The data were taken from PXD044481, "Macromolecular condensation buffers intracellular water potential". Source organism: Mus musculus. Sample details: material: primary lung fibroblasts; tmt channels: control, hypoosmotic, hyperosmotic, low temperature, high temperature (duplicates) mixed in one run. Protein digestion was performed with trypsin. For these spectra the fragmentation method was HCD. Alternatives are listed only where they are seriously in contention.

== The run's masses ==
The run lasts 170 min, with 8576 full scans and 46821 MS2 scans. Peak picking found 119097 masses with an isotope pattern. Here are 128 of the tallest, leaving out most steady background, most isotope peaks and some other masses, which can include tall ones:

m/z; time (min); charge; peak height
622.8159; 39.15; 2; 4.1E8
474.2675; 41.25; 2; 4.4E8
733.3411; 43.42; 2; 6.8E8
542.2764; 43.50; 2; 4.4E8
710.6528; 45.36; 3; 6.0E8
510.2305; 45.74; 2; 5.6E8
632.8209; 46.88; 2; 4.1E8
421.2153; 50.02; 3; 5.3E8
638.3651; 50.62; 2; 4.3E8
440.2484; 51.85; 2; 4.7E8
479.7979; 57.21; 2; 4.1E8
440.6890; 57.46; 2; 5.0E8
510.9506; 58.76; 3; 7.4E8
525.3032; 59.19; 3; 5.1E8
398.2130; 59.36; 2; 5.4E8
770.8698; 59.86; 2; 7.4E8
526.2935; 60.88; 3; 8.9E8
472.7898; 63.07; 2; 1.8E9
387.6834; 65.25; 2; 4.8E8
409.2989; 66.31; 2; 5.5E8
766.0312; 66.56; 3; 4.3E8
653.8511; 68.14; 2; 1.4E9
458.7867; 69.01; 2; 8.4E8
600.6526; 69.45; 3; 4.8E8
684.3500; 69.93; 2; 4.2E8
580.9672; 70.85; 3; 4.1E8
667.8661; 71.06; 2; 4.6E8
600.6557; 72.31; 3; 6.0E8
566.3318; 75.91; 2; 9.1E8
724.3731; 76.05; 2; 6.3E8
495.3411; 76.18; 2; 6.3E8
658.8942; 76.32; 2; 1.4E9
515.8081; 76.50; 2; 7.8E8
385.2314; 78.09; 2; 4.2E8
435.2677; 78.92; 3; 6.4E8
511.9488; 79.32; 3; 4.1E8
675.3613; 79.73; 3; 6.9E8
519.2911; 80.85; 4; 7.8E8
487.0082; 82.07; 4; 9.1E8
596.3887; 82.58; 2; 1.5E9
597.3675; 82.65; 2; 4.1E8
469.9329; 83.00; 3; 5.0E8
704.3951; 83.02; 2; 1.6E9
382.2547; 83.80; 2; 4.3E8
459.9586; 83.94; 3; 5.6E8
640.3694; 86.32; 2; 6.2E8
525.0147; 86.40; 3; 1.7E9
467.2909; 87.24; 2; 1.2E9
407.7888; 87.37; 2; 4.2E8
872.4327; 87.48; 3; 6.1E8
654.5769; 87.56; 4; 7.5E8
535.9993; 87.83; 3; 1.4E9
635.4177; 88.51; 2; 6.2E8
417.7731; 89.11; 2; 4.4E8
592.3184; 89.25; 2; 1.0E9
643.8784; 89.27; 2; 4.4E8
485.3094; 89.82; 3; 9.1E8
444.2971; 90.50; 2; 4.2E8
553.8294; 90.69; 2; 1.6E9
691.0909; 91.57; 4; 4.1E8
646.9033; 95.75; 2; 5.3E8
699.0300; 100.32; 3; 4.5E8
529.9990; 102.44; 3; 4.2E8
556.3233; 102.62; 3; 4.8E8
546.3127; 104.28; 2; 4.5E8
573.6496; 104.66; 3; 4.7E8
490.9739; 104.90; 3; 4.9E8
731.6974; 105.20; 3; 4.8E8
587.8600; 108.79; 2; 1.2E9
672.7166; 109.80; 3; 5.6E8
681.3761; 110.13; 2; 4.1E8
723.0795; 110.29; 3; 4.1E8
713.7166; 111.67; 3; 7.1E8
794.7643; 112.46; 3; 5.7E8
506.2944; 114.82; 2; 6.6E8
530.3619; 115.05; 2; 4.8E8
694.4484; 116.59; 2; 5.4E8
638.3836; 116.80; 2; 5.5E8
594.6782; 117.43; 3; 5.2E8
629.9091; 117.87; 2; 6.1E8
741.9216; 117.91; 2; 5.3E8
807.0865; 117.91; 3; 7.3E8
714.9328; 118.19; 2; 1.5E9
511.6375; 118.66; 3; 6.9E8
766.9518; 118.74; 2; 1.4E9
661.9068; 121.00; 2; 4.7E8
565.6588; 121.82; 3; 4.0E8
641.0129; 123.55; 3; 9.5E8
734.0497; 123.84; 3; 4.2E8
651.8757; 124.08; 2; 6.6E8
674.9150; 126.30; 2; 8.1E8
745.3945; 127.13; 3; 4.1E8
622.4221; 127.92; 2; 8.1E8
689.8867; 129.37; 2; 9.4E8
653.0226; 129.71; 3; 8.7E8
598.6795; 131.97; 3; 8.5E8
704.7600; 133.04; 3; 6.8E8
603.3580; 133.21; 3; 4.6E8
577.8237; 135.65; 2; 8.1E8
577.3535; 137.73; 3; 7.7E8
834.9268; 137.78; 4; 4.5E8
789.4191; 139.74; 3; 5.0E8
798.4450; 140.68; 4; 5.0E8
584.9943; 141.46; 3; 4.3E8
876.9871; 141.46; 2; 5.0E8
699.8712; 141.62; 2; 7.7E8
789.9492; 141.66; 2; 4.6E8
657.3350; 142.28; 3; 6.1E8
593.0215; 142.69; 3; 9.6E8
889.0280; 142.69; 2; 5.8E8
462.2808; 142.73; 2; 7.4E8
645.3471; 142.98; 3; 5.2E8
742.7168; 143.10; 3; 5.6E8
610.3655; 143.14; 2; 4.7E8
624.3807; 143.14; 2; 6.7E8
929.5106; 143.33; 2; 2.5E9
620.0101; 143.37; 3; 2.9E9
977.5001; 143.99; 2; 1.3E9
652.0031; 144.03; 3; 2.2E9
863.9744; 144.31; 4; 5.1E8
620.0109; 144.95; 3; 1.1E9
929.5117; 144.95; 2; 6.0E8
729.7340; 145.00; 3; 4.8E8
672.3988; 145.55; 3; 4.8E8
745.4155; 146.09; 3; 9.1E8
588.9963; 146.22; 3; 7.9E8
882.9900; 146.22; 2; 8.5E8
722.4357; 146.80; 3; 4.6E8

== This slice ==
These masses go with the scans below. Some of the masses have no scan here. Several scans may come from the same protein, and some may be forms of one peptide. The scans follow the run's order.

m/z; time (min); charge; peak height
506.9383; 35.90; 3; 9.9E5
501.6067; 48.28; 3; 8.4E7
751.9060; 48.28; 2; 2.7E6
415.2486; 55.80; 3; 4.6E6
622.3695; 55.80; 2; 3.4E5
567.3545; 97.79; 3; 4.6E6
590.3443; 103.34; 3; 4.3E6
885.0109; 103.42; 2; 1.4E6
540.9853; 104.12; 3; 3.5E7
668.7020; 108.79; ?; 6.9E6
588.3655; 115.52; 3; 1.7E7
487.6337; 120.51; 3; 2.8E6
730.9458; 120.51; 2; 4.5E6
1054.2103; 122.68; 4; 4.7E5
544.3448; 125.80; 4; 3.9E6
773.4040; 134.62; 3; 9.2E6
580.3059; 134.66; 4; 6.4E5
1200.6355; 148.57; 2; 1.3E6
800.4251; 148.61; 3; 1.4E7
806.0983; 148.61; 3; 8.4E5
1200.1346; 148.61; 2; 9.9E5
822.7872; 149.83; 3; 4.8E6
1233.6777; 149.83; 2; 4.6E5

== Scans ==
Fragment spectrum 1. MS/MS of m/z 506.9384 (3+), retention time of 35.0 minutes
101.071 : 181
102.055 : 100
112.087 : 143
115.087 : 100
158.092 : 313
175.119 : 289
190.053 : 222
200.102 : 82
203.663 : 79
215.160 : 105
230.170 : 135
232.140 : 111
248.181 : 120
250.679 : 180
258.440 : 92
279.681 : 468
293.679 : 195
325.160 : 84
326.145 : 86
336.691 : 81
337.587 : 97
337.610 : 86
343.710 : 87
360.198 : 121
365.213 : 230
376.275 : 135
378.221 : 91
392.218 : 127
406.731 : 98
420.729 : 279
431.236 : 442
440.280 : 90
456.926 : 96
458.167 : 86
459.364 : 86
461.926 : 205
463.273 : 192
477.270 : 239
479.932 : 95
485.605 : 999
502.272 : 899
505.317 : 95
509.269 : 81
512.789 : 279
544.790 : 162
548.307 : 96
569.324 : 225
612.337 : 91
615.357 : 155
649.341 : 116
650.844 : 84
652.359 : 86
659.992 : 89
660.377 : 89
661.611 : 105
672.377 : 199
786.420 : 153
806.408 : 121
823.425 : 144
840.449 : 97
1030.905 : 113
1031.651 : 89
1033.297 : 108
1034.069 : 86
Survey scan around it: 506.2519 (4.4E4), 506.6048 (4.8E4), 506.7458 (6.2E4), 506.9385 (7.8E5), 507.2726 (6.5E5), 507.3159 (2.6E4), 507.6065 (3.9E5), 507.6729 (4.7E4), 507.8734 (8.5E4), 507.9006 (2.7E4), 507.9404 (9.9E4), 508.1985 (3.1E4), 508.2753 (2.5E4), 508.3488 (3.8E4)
Peptide candidates:
#1 [+229.1629]-RAEM[+15.9949]NGLAAQGR 99%
Source protein: Fructose-bisphosphate aldolase C (Aldoc, P05063)
Fragment ions:
| m/z | ion |
|---|---|
| 101.071 | imm Q |
| 102.055 | imm E |
| 112.087 | imm R-NH3 |
| 158.092 | y1-NH3 |
| 175.119 | y1 |
| 230.170 | cleaved tag |
| 232.140 | y2 |
| 293.679 | b3++ |
| 336.691 | y7++ |
| 360.198 | y3 |
| 431.236 | y4 |
| 440.280 | b2-NH3 |
| 485.605 | precursor-CH4SO+++ |
| 502.272 | y5 |
| 509.269 | b7++ |
| 544.790 | b8++ |
| 569.324 | b3-NH3 |
| 615.357 | y6 |
| 672.377 | y7 |
| 786.420 | y8 |
| 840.449 | b6-CH4SO |

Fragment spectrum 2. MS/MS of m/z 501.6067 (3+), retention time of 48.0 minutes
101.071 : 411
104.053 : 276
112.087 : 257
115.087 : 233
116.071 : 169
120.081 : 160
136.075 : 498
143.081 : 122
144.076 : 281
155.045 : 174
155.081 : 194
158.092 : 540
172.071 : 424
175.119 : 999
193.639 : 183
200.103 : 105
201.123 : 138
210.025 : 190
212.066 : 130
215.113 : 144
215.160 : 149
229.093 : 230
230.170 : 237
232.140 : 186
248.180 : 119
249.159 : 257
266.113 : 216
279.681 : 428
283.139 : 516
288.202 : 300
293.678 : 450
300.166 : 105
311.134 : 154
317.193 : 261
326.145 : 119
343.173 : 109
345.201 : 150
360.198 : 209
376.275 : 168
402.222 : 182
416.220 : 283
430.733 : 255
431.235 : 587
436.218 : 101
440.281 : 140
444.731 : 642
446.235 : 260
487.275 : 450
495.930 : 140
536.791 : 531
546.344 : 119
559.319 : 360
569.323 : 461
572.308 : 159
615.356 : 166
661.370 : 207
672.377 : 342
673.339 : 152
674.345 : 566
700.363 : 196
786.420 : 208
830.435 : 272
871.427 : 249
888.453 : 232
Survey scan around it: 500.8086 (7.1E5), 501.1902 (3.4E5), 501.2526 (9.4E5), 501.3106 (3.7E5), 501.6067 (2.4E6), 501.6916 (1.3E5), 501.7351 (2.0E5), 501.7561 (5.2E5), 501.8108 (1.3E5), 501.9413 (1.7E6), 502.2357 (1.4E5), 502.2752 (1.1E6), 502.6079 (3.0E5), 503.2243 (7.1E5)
Compared with scan 1, this peptide measures about 16.00 Da lighter. Shared peaks include scan 1's b3++, y1, y2, y3, y4, y6, y7 and y8. Moved by the same mass, divided by the ion's charge: that scan's b8++ to 536.791.
Peptide candidates:
#1 [+229.1629]-RAEMNGLAAQGR 99%
Source protein: Fructose-bisphosphate aldolase C (Aldoc, P05063)
Fragment ions:
| m/z | ion |
|---|---|
| 101.071 | imm Q |
| 104.053 | imm M |
| 112.087 | imm R-NH3 |
| 115.087 | int AA-CO |
| 143.081 | int AA |
| 144.076 | int NG-CO |
| 158.092 | y1-NH3 |
| 172.071 | int NG |
| 175.119 | y1 |
| 193.639 | b1++ |
| 200.103 | int AQ |
| 215.113 | y2-NH3 |
| 230.170 | cleaved tag |
| 232.140 | y2 |
| 293.678 | b3++ |
| 343.173 | y3-NH3 |
| 360.198 | y3 |
| 416.220 | b5++ |
| 431.235 | y4 |
| 436.218 | b6-NH3++ |
| 440.281 | b2-NH3 |
| 444.731 | b6++ |
| 495.930 | precursor-NH3+++ |
| 536.791 | b8++ |
| 569.323 | b3-NH3 |
| 572.308 | b9++ |
| 615.356 | y6 |
| 672.377 | y7 |
| 700.363 | b4-NH3 |
| 786.420 | y8 |
| 871.427 | b6-NH3 |
| 888.453 | b6 |

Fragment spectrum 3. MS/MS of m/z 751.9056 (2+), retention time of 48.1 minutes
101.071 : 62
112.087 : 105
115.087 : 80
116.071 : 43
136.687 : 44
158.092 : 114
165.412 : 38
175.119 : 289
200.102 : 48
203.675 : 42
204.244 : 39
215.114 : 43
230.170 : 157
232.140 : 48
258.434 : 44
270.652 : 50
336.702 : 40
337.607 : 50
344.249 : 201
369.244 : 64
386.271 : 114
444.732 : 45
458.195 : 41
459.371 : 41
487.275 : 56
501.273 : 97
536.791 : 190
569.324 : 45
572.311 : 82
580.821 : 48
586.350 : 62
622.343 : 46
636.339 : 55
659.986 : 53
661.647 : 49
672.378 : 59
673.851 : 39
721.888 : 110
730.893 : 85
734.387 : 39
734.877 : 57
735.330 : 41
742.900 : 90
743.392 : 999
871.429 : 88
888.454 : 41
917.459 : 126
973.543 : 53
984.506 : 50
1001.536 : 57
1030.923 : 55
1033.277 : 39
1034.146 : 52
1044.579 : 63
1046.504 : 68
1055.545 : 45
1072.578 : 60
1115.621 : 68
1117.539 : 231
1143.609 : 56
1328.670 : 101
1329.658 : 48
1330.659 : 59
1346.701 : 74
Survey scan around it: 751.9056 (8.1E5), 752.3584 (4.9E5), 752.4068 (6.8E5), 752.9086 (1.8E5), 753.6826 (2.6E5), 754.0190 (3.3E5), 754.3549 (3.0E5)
The same neutral mass as scan 2, at another charge and at about the same time. Shared peaks include scan 2's b6, b6++, b8++, b9++, y1, y2 and y7.
Peptide candidates:
#1 [+229.1629]-RAEMNGLAAQGR 99%
Source protein: Fructose-bisphosphate aldolase C (Aldoc, P05063)
Fragment ions:
| m/z | ion |
|---|---|
| 101.071 | imm Q |
| 112.087 | imm R-NH3 |
| 158.092 | y1-NH3 |
| 175.119 | y1 |
| 200.102 | int AQ |
| 215.114 | y2-NH3 |
| 230.170 | cleaved tag |
| 232.140 | y2 |
| 386.271 | b1 |
| 444.732 | b6++ |
| 501.273 | b7++ |
| 536.791 | b8++ |
| 569.324 | b3-NH3 |
| 572.311 | b9++ |
| 586.350 | b3 |
| 636.339 | b10++ |
| 672.378 | y7 |
| 742.900 | precursor-H2O++ |
| 743.392 | precursor-NH3++ |
| 871.429 | b6-NH3 |
| 888.454 | b6 |
| 917.459 | y9 |
| 973.543 | a7 |
| 984.506 | b7-NH3 |
| 1001.536 | b7 |
| 1044.579 | a8 |
| 1046.504 | y10 |
| 1055.545 | b8-NH3 |
| 1072.578 | b8 |
| 1115.621 | a9 |
| 1117.539 | y11 |
| 1143.609 | b9 |

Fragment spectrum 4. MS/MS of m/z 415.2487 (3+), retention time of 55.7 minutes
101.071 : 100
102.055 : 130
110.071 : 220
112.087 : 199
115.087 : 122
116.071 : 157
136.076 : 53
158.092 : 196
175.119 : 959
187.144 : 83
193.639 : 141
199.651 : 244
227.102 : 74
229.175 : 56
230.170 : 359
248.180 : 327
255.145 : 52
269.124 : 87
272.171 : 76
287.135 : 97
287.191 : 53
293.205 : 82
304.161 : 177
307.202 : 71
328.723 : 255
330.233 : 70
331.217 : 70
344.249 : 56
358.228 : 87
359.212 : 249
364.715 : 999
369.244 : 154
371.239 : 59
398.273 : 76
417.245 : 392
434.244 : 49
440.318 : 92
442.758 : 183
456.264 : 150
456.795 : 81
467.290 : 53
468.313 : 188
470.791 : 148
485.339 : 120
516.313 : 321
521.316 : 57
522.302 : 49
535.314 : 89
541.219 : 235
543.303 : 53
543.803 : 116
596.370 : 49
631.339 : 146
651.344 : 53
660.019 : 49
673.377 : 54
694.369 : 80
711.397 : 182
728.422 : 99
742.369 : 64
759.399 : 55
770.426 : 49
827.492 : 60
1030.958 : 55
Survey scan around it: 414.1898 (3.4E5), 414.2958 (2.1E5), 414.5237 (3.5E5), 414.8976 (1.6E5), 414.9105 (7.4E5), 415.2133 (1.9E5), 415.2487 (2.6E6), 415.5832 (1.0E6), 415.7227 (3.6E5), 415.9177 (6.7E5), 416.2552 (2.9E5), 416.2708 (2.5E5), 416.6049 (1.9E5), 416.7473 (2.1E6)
Peptide candidates:
#1 [+229.1629]-RVQDVIER 99%
Source protein: Disintegrin and metalloproteinase domain-containing protein 17 (Adam17, Q9Z0F8)
Fragment ions:
| m/z | ion |
|---|---|
| 101.071 | imm Q |
| 102.055 | imm E |
| 112.087 | imm R-NH3 |
| 158.092 | y1-NH3 |
| 175.119 | y1 |
| 193.639 | b1++ |
| 230.170 | cleaved tag |
| 287.135 | y2-NH3 |
| 304.161 | y2 |
| 307.202 | b3++ |
| 364.715 | b4++ |
| 417.245 | y3 |
| 468.313 | b2-NH3 |
| 470.791 | b6++ |
| 485.339 | b2 |
| 516.313 | y4 |
| 535.314 | b7++ |
| 596.370 | b3-NH3 |
| 631.339 | y5 |
| 711.397 | b4-NH3 |
| 728.422 | b4 |
| 742.369 | y6-NH3 |
| 759.399 | y6 |
| 827.492 | b5 |

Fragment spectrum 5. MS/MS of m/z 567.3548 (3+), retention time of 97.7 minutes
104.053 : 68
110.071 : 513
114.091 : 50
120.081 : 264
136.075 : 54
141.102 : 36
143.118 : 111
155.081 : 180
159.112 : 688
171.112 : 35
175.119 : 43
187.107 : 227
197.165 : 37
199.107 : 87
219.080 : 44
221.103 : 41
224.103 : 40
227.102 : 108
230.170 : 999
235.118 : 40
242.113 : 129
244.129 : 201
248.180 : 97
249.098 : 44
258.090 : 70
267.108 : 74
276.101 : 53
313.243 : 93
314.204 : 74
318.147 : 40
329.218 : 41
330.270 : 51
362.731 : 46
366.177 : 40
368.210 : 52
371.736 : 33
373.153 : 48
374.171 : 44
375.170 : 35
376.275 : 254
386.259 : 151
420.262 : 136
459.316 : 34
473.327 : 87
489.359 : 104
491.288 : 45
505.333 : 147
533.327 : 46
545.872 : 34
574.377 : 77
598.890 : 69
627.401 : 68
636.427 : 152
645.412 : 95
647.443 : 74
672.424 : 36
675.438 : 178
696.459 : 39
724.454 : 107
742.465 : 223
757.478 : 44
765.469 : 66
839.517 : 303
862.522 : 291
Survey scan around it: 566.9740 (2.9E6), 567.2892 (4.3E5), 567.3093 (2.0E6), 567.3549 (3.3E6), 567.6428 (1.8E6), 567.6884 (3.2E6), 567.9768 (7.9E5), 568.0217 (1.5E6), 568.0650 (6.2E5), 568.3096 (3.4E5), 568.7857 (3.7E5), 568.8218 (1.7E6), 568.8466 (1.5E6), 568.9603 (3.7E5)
Peptide candidates:
#1 SVGLFK[+229.1629]PPATK[+229.1629]P 99%
Source protein: Protein FAM210B, mitochondrial (Fam210b, Q9D8B6)
Fragment ions:
| m/z | ion |
|---|---|
| 120.081 | imm F |
| 159.112 | a2 |
| 187.107 | b2 |
| 230.170 | cleaved tag |
| 244.129 | b3 |
| 314.204 | y4-H2O++ |
| 362.731 | y5-H2O++ |
| 371.736 | y5++ |
| 420.262 | y6++ |
| 473.327 | y2 |
| 574.377 | y3 |
| 598.890 | y7++ |
| 627.401 | y4-H2O |
| 645.412 | y4 |
| 672.424 | y8++ |
| 675.438 | int GLFK[+229.1629] |
| 724.454 | y5-H2O |
| 742.465 | y5 |
| 757.478 | y10++ |
| 839.517 | y6 |

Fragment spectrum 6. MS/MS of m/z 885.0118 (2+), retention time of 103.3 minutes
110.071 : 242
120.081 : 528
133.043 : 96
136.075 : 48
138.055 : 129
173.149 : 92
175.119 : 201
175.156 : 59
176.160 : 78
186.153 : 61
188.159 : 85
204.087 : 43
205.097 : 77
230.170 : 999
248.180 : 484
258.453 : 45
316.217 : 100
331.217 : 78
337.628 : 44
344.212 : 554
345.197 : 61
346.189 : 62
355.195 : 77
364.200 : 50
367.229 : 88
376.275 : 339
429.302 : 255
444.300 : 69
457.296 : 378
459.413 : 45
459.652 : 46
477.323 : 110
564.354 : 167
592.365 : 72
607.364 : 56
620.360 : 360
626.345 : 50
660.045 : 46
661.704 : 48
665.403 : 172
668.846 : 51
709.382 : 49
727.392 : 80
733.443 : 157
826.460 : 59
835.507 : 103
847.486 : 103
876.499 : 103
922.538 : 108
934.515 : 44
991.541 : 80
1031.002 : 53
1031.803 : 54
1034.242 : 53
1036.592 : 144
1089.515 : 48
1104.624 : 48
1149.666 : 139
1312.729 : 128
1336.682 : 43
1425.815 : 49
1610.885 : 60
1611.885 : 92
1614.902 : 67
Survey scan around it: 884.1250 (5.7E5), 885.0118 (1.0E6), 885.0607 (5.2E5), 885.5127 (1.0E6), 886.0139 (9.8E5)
Peptide candidates:
#1 [+229.1629]-NIYLNSGLTSTK[+229.1629] 99%
Source protein: Disintegrin and metalloproteinase domain-containing protein 17 (Adam17, Q9Z0F8)
Fragment ions:
| m/z | ion |
|---|---|
| 136.075 | imm Y |
| 230.170 | cleaved tag |
| 316.217 | a1 |
| 344.212 | b1 |
| 376.275 | y1 |
| 429.302 | a2 |
| 457.296 | b2 |
| 477.323 | y2 |
| 564.354 | y3 |
| 592.365 | a3 |
| 620.360 | b3 |
| 665.403 | y4 |
| 733.443 | b4 |
| 835.507 | y6 |
| 847.486 | b5 |
| 876.499 | precursor-NH3++ |
| 922.538 | y7 |
| 934.515 | b6 |
| 991.541 | b7 |
| 1104.624 | b8 |
| 1149.666 | y9 |
| 1312.729 | y10 |
| 1425.815 | y11 |

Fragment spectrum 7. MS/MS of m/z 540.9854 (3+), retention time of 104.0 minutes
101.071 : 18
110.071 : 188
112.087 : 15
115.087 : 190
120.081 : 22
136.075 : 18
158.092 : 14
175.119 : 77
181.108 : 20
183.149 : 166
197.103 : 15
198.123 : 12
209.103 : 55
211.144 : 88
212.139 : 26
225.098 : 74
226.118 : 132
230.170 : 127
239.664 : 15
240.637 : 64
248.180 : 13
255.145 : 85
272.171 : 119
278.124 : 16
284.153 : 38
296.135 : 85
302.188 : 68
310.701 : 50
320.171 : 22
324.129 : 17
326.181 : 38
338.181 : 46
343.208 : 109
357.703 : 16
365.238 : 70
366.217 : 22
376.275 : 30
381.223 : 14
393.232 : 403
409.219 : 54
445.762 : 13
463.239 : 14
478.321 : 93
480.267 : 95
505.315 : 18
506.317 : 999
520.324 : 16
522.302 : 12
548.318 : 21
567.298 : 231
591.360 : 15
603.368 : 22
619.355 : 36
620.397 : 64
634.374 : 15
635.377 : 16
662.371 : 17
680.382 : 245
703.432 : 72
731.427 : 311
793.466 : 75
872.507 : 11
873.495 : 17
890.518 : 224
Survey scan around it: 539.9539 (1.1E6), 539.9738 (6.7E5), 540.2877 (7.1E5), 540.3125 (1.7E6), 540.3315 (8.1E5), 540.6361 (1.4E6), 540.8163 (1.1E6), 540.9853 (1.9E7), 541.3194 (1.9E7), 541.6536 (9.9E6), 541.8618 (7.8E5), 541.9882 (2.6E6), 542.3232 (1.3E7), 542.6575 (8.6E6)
Peptide candidates:
#1 [+229.1629]-YLPQPLLSHAPR 99%
Source protein: Cyclin-dependent kinase 18 (Cdk18, Q04899)
Fragment ions:
| m/z | ion |
|---|---|
| 101.071 | imm Q |
| 110.071 | imm H |
| 112.087 | imm R-NH3 |
| 136.075 | imm Y |
| 158.092 | y1-NH3 |
| 175.119 | y1 |
| 181.108 | int HA-CO |
| 183.149 | int LP-CO |
| 197.103 | int SH-CO |
| 198.123 | int PQ-CO |
| 209.103 | int HA |
| 211.144 | int LP |
| 225.098 | int SH |
| 226.118 | int PQ |
| 230.170 | cleaved tag |
| 240.637 | y4++ |
| 255.145 | y2-NH3 |
| 272.171 | y2 |
| 278.124 | int SHA-H2O |
| 284.153 | y5++ |
| 296.135 | int SHA |
| 320.171 | int LSH-H2O |
| 326.181 | y3-NH3 |
| 338.181 | int LSH |
| 343.208 | y3 |
| 365.238 | a1 |
| 393.232 | b1 |
| 409.219 | int LSHA |
| 445.762 | y8++ |
| 463.239 | y4-NH3 |
| 478.321 | a2 |
| 480.267 | y4 |
| 506.317 | b2 |
| 548.318 | int PLLSH |
| 567.298 | y5 |
| 603.368 | b3 |
| 619.355 | int PLLSHA |
| 662.371 | y6-H2O |
| 680.382 | y6 |
| 703.432 | a4 |
| 731.427 | b4 |
| 793.466 | y7 |
| 872.507 | y8-H2O |
| 873.495 | y8-NH3 |
| 890.518 | y8 |

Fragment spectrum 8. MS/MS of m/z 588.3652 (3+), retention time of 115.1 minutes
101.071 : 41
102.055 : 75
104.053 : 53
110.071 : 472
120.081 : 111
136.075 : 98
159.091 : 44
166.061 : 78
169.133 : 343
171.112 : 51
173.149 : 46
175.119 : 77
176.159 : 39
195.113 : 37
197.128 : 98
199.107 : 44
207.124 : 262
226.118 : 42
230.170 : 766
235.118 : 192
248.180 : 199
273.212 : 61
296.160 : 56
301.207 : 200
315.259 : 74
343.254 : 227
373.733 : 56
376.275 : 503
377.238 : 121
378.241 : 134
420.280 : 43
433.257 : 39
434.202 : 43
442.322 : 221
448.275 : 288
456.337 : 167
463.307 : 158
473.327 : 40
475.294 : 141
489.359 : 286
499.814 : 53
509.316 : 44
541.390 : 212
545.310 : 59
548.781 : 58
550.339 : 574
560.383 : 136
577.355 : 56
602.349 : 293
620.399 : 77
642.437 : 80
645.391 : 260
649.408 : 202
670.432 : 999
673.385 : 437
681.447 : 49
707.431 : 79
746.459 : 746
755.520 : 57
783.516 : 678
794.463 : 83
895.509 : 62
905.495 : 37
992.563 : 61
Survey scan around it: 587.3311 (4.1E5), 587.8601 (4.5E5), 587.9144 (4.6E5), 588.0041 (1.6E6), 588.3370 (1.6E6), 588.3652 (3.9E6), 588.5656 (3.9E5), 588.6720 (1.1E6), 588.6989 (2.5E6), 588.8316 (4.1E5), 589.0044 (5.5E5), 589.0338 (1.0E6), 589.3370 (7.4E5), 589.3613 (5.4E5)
Peptide candidates:
#1 [+229.1629]-LVVELPHPVSSK[+229.1629] 99%
Source protein: Prostaglandin reductase-3 (Ptgr3, Q8BGC4)
Fragment ions:
| m/z | ion |
|---|---|
| 102.055 | imm E |
| 110.071 | imm H |
| 169.133 | int PV-CO |
| 197.128 | int PV |
| 207.124 | int PH-CO |
| 230.170 | cleaved tag |
| 235.118 | int PH |
| 315.259 | a1 |
| 343.254 | b1 |
| 373.733 | y5++ |
| 376.275 | y1 |
| 433.257 | y6-H2O++ |
| 442.322 | b2 |
| 463.307 | y2 |
| 509.316 | b7++ |
| 541.390 | b3 |
| 550.339 | y3 |
| 642.437 | a4 |
| 649.408 | y4 |
| 670.432 | b4 |
| 746.459 | y5 |
| 755.520 | a5 |
| 783.516 | b5 |

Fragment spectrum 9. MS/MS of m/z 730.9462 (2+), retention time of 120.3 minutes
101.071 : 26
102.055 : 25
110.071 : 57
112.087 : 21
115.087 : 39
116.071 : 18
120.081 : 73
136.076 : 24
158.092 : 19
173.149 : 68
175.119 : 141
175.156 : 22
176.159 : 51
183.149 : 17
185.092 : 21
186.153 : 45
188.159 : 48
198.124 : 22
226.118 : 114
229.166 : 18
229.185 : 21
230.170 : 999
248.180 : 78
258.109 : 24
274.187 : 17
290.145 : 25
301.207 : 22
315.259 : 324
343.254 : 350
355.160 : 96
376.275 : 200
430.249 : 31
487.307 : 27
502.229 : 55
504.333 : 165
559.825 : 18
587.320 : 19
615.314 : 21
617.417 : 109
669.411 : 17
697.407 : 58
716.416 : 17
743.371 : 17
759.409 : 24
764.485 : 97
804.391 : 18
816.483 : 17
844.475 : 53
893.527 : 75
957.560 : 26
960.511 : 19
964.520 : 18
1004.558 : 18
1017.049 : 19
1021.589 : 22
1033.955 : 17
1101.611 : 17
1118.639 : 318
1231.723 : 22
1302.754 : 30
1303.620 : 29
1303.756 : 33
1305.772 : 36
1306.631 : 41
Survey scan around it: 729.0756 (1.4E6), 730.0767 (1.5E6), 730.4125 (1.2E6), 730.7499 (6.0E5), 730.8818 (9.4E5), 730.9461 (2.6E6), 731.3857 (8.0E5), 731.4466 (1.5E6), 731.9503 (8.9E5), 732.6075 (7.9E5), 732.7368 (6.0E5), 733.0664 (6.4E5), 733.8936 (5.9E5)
Peptide candidates:
#1 [+229.1629]-LPQEFLQK[+229.1629] 99%
Source protein: Cyclin-dependent kinase 18 (Cdk18, Q04899)
Fragment ions:
| m/z | ion |
|---|---|
| 101.071 | imm Q |
| 102.055 | imm E |
| 120.081 | imm F |
| 198.124 | int PQ-CO |
| 226.118 | int PQ |
| 230.170 | cleaved tag |
| 258.109 | int QE |
| 315.259 | a1 |
| 343.254 | b1 |
| 355.160 | int PQE |
| 376.275 | y1 |
| 487.307 | y2-NH3 |
| 502.229 | int PQEF |
| 504.333 | y2 |
| 559.825 | y7++ |
| 615.314 | int PQEFL |
| 617.417 | y3 |
| 669.411 | a4 |
| 697.407 | b4 |
| 743.371 | int PQEFLQ |
| 764.485 | y4 |
| 816.483 | a5 |
| 844.475 | b5 |
| 893.527 | y5 |
| 957.560 | b6 |
| 1004.558 | y6-NH3 |
| 1021.589 | y6 |
| 1101.611 | y7-NH3 |
| 1118.639 | y7 |

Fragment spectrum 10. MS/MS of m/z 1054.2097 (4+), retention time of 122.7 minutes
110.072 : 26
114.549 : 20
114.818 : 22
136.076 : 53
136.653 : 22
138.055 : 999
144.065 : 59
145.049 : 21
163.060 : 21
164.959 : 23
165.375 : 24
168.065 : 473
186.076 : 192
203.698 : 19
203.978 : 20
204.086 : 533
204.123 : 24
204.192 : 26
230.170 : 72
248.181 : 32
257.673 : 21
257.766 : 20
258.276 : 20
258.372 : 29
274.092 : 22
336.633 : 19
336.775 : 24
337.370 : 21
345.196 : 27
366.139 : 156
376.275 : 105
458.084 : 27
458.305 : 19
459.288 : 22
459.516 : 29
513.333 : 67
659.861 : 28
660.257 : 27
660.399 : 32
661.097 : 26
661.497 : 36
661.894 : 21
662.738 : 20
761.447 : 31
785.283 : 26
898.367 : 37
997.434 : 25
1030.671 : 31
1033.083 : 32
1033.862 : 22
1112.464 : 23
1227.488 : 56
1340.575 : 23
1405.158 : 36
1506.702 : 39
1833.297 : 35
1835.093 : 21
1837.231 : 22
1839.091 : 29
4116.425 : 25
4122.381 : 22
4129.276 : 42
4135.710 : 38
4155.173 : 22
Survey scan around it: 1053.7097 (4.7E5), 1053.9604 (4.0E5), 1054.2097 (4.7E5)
Peptide candidates: unidentified

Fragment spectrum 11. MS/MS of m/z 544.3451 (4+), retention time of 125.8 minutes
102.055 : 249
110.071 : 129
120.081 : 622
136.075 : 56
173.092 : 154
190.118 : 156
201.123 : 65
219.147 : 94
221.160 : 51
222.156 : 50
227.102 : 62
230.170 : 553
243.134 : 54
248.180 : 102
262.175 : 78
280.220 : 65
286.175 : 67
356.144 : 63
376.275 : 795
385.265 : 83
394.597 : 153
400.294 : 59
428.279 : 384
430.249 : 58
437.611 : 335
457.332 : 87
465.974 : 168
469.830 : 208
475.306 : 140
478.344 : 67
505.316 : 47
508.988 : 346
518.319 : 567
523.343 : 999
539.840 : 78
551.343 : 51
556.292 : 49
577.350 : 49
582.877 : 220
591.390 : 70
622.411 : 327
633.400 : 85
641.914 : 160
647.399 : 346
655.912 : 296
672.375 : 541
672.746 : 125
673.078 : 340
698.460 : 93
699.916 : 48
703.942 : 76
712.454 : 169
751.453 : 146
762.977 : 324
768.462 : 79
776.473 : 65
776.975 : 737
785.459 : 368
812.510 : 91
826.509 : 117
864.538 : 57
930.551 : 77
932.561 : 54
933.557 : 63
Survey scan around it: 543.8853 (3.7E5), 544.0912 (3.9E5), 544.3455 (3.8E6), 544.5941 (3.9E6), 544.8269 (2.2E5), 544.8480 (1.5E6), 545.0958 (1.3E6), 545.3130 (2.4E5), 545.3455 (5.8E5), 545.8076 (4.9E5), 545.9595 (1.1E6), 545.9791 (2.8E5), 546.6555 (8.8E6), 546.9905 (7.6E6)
Peptide candidates:
#1 [+229.1629]-K[+229.1629]VLRPEELEVFK[+229.1629] 99%
Source protein: Bifunctional methylenetetrahydrofolate dehydrogenase/cyclohydrolase, mitochondrial (Mthfd2, P18155)
Fragment ions:
| m/z | ion |
|---|---|
| 102.055 | imm E |
| 120.081 | imm F |
| 227.102 | int PE |
| 230.170 | cleaved tag |
| 243.134 | int EL |
| 262.175 | y2++ |
| 356.144 | int PEE |
| 376.275 | y1 |
| 394.597 | b6+++ |
| 400.294 | b3++ |
| 437.611 | b7+++ |
| 469.830 | b4-NH3++ |
| 475.306 | b8+++ |
| 478.344 | b4++ |
| 518.319 | b9+++ |
| 523.343 | y2 |
| 539.840 | precursor-H2O++++ |
| 551.343 | b10+++ |
| 582.877 | b6-NH3++ |
| 591.390 | b6++ |
| 622.411 | y3 |
| 647.399 | b7-NH3++ |
| 655.912 | b7++ |
| 703.942 | b8-NH3++ |
| 712.454 | b8++ |
| 751.453 | y4 |
| 768.462 | b9-NH3++ |
| 776.975 | b9++ |
| 785.459 | y11-H2O++ |
| 826.509 | b10++ |
| 864.538 | y5 |

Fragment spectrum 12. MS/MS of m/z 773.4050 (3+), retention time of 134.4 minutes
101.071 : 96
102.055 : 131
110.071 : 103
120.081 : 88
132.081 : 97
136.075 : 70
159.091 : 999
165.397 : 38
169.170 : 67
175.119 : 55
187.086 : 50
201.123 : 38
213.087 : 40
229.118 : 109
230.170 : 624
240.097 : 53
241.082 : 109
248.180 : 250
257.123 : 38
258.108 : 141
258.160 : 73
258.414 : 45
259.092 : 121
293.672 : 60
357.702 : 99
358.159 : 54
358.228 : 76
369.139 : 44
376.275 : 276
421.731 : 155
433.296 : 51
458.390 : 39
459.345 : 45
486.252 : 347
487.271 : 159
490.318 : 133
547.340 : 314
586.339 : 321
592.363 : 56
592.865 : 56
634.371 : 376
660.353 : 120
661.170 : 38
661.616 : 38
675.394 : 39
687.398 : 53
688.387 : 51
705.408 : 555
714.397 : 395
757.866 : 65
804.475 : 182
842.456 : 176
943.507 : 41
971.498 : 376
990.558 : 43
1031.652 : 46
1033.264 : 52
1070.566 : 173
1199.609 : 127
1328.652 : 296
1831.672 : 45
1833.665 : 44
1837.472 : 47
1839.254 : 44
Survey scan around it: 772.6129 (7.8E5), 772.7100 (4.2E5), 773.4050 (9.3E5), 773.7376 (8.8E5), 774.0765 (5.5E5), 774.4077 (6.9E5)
Peptide candidates:
#1 [+229.1629]-QEVQQEVEEWVASGNK[+229.1629] 99%
Source protein: Bifunctional methylenetetrahydrofolate dehydrogenase/cyclohydrolase, mitochondrial (Mthfd2, P18155)
Fragment ions:
| m/z | ion |
|---|---|
| 101.071 | imm Q |
| 102.055 | imm E |
| 159.091 | imm W |
| 201.123 | int EV-CO |
| 229.118 | int EV |
| 230.170 | cleaved tag |
| 240.097 | int QE-H2O |
| 241.082 | int EE-H2O |
| 257.123 | int QQ |
| 258.108 | int QE |
| 259.092 | int EE |
| 358.159 | int EVE |
| 358.228 | b1 |
| 376.275 | y1 |
| 487.271 | b2 |
| 490.318 | y2 |
| 547.340 | y3 |
| 586.339 | b3 |
| 634.371 | y4 |
| 687.398 | y5-H2O |
| 688.387 | y5-NH3 |
| 705.408 | y5 |
| 714.397 | b4 |
| 804.475 | y6 |
| 842.456 | b5 |
| 943.507 | a6 |
| 971.498 | b6 |
| 990.558 | y7 |
| 1070.566 | b7 |
| 1199.609 | b8 |
| 1328.652 | b9 |

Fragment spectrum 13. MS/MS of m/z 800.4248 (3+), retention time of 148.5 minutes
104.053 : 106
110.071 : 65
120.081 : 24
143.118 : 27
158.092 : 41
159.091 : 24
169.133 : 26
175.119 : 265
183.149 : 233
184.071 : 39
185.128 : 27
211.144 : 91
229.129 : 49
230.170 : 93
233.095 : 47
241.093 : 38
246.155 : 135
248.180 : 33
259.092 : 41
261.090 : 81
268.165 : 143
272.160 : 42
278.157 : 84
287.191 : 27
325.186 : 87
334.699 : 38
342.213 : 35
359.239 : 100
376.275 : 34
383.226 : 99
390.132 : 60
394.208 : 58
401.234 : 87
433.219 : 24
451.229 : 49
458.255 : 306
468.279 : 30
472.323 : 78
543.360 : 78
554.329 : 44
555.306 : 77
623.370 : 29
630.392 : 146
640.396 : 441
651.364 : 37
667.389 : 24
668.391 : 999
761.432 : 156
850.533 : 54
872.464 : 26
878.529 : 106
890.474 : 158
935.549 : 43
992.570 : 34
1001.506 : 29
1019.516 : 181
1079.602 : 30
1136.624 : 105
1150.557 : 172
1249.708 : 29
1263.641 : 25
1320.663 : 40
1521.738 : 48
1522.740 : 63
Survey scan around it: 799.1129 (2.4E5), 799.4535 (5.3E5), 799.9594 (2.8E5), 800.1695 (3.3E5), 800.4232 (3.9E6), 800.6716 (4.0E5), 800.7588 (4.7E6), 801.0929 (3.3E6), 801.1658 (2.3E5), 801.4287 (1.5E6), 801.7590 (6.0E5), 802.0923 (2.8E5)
Peptide candidates:
#1 [+229.1629]-GNGPLPLGGSGLMEEMSALLAR 99%
Source protein: Protein enabled homolog (Enah, Q03173)
Fragment ions:
| m/z | ion |
|---|---|
| 104.053 | imm M |
| 158.092 | y1-NH3 |
| 175.119 | y1 |
| 183.149 | int PL-CO |
| 185.128 | int AL |
| 211.144 | int PL |
| 229.129 | y2-NH3 |
| 230.170 | cleaved tag |
| 233.095 | int ME-CO |
| 246.155 | y2 |
| 259.092 | int EE |
| 261.090 | int ME |
| 268.165 | int GPL |
| 272.160 | int SAL |
| 287.191 | b1 |
| 325.186 | int PLGG |
| 342.213 | y3-NH3 |
| 359.239 | y3 |
| 383.226 | b2-H2O |
| 390.132 | int MEE |
| 401.234 | b2 |
| 458.255 | b3 |
| 472.323 | y4 |
| 543.360 | y5 |
| 555.306 | b4 |
| 630.392 | y6 |
| 640.396 | a5 |
| 651.364 | b5-NH3 |
| 668.391 | b5 |
| 761.432 | y7 |
| 850.533 | a7 |
| 872.464 | y8-H2O |
| 878.529 | b7 |
| 890.474 | y8 |
| 935.549 | b8 |
| 992.570 | b9 |
| 1001.506 | y9-H2O |
| 1019.516 | y9 |
| 1079.602 | b10 |
| 1136.624 | b11 |
| 1150.557 | y10 |
| 1249.708 | b12 |
| 1263.641 | y11 |
| 1320.663 | y12 |
| 1521.738 | y15 |
| 1522.740 | y15 isotope |

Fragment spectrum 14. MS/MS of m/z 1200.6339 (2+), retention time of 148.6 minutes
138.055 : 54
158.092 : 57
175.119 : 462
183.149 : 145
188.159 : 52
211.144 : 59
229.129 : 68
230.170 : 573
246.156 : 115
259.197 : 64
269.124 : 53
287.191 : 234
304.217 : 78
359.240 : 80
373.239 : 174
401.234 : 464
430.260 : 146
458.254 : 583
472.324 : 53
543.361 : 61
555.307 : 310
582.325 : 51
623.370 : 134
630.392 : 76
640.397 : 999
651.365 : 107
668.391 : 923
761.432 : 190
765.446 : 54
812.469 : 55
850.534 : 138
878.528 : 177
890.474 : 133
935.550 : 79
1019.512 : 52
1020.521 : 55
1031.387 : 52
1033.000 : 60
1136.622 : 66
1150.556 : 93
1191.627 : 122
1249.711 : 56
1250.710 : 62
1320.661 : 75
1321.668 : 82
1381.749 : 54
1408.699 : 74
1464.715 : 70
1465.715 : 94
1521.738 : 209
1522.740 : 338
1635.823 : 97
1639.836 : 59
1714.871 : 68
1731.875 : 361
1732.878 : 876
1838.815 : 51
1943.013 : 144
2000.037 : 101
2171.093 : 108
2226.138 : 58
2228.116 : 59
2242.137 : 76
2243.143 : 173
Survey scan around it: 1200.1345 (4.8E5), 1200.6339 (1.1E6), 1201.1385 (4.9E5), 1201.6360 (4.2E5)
Peptide candidates:
#1 [+229.1629]-GNGPLPLGGSGLMEEMSALLAR via the M+1 peak 99%
Source protein: Protein enabled homolog (Enah, Q03173)
Fragment ions:
| m/z | ion |
|---|---|
| 158.092 | y1-NH3 |
| 175.119 | y1 |
| 183.149 | int PL-CO |
| 211.144 | int PL |
| 229.129 | y2-NH3 |
| 230.170 | cleaved tag |
| 246.156 | y2 |
| 259.197 | a1 |
| 269.124 | int NGP |
| 287.191 | b1 |
| 359.240 | y3 |
| 373.239 | a2 |
| 401.234 | b2 |
| 430.260 | a3 |
| 458.254 | b3 |
| 472.324 | y4 |
| 543.361 | y5 |
| 555.307 | b4 |
| 630.392 | y6 |
| 640.397 | a5 |
| 651.365 | b5-NH3 |
| 668.391 | b5 |
| 761.432 | y7 |
| 765.446 | b6 |
| 850.534 | a7 |
| 878.528 | b7 |
| 890.474 | y8 |
| 935.550 | b8 |
| 1019.512 | y9 |
| 1020.521 | y9 isotope |
| 1136.622 | b11 |
| 1150.556 | y10 |
| 1191.627 | precursor-NH3++ |
| 1249.711 | b12 |
| 1250.710 | b12 isotope |
| 1320.661 | y12 |
| 1321.668 | y12 isotope |
| 1464.715 | y14 |
| 1465.715 | y14 isotope |
| 1521.738 | y15 |
| 1522.740 | y15 isotope |
| 1731.875 | y17 |
| 1732.878 | y17 isotope |

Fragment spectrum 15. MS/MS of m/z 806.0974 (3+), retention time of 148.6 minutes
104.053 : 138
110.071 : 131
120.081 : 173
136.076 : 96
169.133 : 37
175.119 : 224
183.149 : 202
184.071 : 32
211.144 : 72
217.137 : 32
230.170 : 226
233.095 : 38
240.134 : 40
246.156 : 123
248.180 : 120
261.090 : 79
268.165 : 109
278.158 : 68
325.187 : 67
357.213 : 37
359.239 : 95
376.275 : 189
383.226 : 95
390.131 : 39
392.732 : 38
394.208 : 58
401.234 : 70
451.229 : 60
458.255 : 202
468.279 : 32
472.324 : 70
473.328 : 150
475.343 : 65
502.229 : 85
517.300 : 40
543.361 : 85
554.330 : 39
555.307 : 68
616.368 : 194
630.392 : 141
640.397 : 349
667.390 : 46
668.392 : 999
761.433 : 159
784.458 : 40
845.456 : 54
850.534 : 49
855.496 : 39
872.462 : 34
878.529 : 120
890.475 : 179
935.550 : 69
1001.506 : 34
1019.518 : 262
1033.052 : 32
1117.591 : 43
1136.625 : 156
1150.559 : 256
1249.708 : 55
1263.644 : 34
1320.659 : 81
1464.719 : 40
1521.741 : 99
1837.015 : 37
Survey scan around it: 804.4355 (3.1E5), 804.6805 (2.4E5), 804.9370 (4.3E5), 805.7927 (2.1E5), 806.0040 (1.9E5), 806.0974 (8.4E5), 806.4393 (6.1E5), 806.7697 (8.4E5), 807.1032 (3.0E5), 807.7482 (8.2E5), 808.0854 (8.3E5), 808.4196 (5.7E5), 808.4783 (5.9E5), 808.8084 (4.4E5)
Peptide candidates:
#1 [+229.1629]-GNGPLPLGGSGLM[+15.9949]EEMSALLAR via the M+1 peak 90%
Source protein: Protein enabled homolog (Enah, Q03173)
Fragment ions:
| m/z | ion |
|---|---|
| 104.053 | imm M |
| 175.119 | y1 |
| 183.149 | int PL-CO |
| 211.144 | int PL |
| 230.170 | cleaved tag |
| 233.095 | int EM-CO |
| 246.156 | y2 |
| 261.090 | int EM |
| 268.165 | int GPL |
| 325.187 | int PLGG |
| 359.239 | y3 |
| 383.226 | b2-H2O |
| 390.131 | int EEM |
| 401.234 | b2 |
| 458.255 | b3 |
| 472.324 | y4 |
| 543.361 | y5 |
| 555.307 | b4 |
| 630.392 | y6 |
| 640.397 | a5 |
| 668.392 | b5 |
| 761.433 | y7 |
| 850.534 | a7 |
| 872.462 | y8-H2O |
| 878.529 | b7 |
| 890.475 | y8 |
| 935.550 | b8 |
| 1001.506 | y9-H2O |
| 1019.518 | y9 |
| 1136.625 | b11 |
| 1249.708 | b12 |

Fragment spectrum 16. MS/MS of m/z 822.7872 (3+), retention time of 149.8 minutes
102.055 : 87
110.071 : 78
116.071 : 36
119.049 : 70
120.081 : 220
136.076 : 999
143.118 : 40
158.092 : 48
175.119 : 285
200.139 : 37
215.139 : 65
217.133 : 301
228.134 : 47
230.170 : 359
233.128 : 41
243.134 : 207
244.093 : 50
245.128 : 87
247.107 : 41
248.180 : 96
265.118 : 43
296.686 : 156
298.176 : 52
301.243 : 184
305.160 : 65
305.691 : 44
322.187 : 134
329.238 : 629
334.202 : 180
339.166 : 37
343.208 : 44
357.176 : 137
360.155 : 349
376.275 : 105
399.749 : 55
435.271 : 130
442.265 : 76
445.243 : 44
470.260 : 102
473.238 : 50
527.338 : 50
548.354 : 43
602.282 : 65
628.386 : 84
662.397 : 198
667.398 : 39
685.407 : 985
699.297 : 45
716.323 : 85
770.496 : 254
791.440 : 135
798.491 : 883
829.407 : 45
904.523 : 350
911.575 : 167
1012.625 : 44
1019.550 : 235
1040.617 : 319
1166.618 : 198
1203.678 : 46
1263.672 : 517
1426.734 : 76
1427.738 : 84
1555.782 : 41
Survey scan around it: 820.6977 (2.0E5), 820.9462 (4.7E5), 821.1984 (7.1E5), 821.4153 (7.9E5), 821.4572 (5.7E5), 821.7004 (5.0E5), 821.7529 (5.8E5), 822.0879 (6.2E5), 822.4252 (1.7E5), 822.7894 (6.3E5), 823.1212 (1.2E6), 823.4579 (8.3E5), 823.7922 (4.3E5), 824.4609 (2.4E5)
Peptide candidates:
#1 [+229.1629]-VPTTGIIEYPFDLENIIFR 99%
Source protein: Guanine nucleotide-binding protein subunit alpha-11 (Gna11, P21278) (or a close relative)
Fragment ions:
| m/z | ion |
|---|---|
| 102.055 | imm E |
| 120.081 | imm F |
| 136.076 | imm Y |
| 158.092 | y1-NH3 |
| 175.119 | y1 |
| 200.139 | int NI-CO |
| 215.139 | int IE-CO |
| 217.133 | int PF-CO |
| 228.134 | int NI |
| 230.170 | cleaved tag |
| 243.134 | int IE |
| 244.093 | int EN |
| 245.128 | int PF |
| 301.243 | a1 |
| 305.160 | y2-NH3 |
| 322.187 | y2 |
| 329.238 | b1 |
| 339.166 | int LEN-H2O |
| 357.176 | int LEN |
| 360.155 | int PFD |
| 435.271 | y3 |
| 470.260 | int LENI |
| 473.238 | int PFDL |
| 527.338 | b3 |
| 548.354 | y4 |
| 602.282 | int PFDLE |
| 628.386 | b4 |
| 662.397 | y5 |
| 667.398 | b5-H2O |
| 685.407 | b5 |
| 716.323 | int PFDLEN |
| 770.496 | a6 |
| 791.440 | y6 |
| 798.491 | b6 |
| 904.523 | y7 |
| 911.575 | b7 |
| 1012.625 | a8 |
| 1019.550 | y8 |
| 1040.617 | b8 |
| 1166.618 | y9 |
| 1203.678 | b9 |
| 1263.672 | y10 |
| 1426.734 | y11 |
| 1427.738 | y11 isotope |
| 1555.782 | y12 |

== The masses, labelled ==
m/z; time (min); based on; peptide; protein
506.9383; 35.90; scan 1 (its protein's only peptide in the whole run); [+229.1629]-RAEM[+15.9949]NGLAAQGR; Aldoc (rests on one peptide)
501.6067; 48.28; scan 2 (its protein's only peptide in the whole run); [+229.1629]-RAEMNGLAAQGR; Aldoc (rests on one peptide)
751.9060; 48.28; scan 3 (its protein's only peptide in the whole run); [+229.1629]-RAEMNGLAAQGR; Aldoc (rests on one peptide)
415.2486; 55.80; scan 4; [+229.1629]-RVQDVIER; Adam17
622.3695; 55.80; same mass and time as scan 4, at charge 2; [+229.1629]-RVQDVIER; Adam17
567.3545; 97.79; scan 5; SVGLFK[+229.1629]PPATK[+229.1629]P; Fam210b
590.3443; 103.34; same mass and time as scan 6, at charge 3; [+229.1629]-NIYLNSGLTSTK[+229.1629]; Adam17
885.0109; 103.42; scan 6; [+229.1629]-NIYLNSGLTSTK[+229.1629]; Adam17
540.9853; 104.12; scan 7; [+229.1629]-YLPQPLLSHAPR; Cdk18
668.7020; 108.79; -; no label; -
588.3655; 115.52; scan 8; [+229.1629]-LVVELPHPVSSK[+229.1629]; Ptgr3
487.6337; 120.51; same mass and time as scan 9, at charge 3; [+229.1629]-LPQEFLQK[+229.1629]; Cdk18
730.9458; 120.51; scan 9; [+229.1629]-LPQEFLQK[+229.1629]; Cdk18
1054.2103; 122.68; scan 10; no label; -
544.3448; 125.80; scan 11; [+229.1629]-K[+229.1629]VLRPEELEVFK[+229.1629]; Mthfd2
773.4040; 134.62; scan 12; [+229.1629]-QEVQQEVEEWVASGNK[+229.1629]; Mthfd2
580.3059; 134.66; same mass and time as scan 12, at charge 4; [+229.1629]-QEVQQEVEEWVASGNK[+229.1629]; Mthfd2
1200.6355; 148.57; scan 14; [+229.1629]-GNGPLPLGGSGLMEEMSALLAR via the M+1 peak; Enah
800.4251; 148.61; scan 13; [+229.1629]-GNGPLPLGGSGLMEEMSALLAR; Enah
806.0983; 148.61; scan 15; [+229.1629]-GNGPLPLGGSGLM[+15.9949]EEMSALLAR via the M+1 peak; Enah
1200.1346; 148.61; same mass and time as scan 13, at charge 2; [+229.1629]-GNGPLPLGGSGLMEEMSALLAR; Enah
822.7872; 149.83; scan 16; [+229.1629]-VPTTGIIEYPFDLENIIFR; Gna11 (or a close relative)
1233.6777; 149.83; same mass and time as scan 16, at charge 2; [+229.1629]-VPTTGIIEYPFDLENIIFR; Gna11 (or a close relative)

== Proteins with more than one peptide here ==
- Scans 4 and 6: 2 peptides of Disintegrin and metalloproteinase domain-containing protein 17 (Adam17, Q9Z0F8). These scans cover residues 377-388 and 644-651 of its 827 residues.
- Scans 7 and 9: 2 peptides of Cyclin-dependent kinase 18 (Cdk18, Q04899). These scans cover residues 82-89 and 359-370 of its 451 residues.
- Scans 11 and 12: 2 peptides of Bifunctional methylenetetrahydrofolate dehydrogenase/cyclohydrolase, mitochondrial (Mthfd2, P18155). These scans cover residues 51-66 and 330-341 of its 350 residues.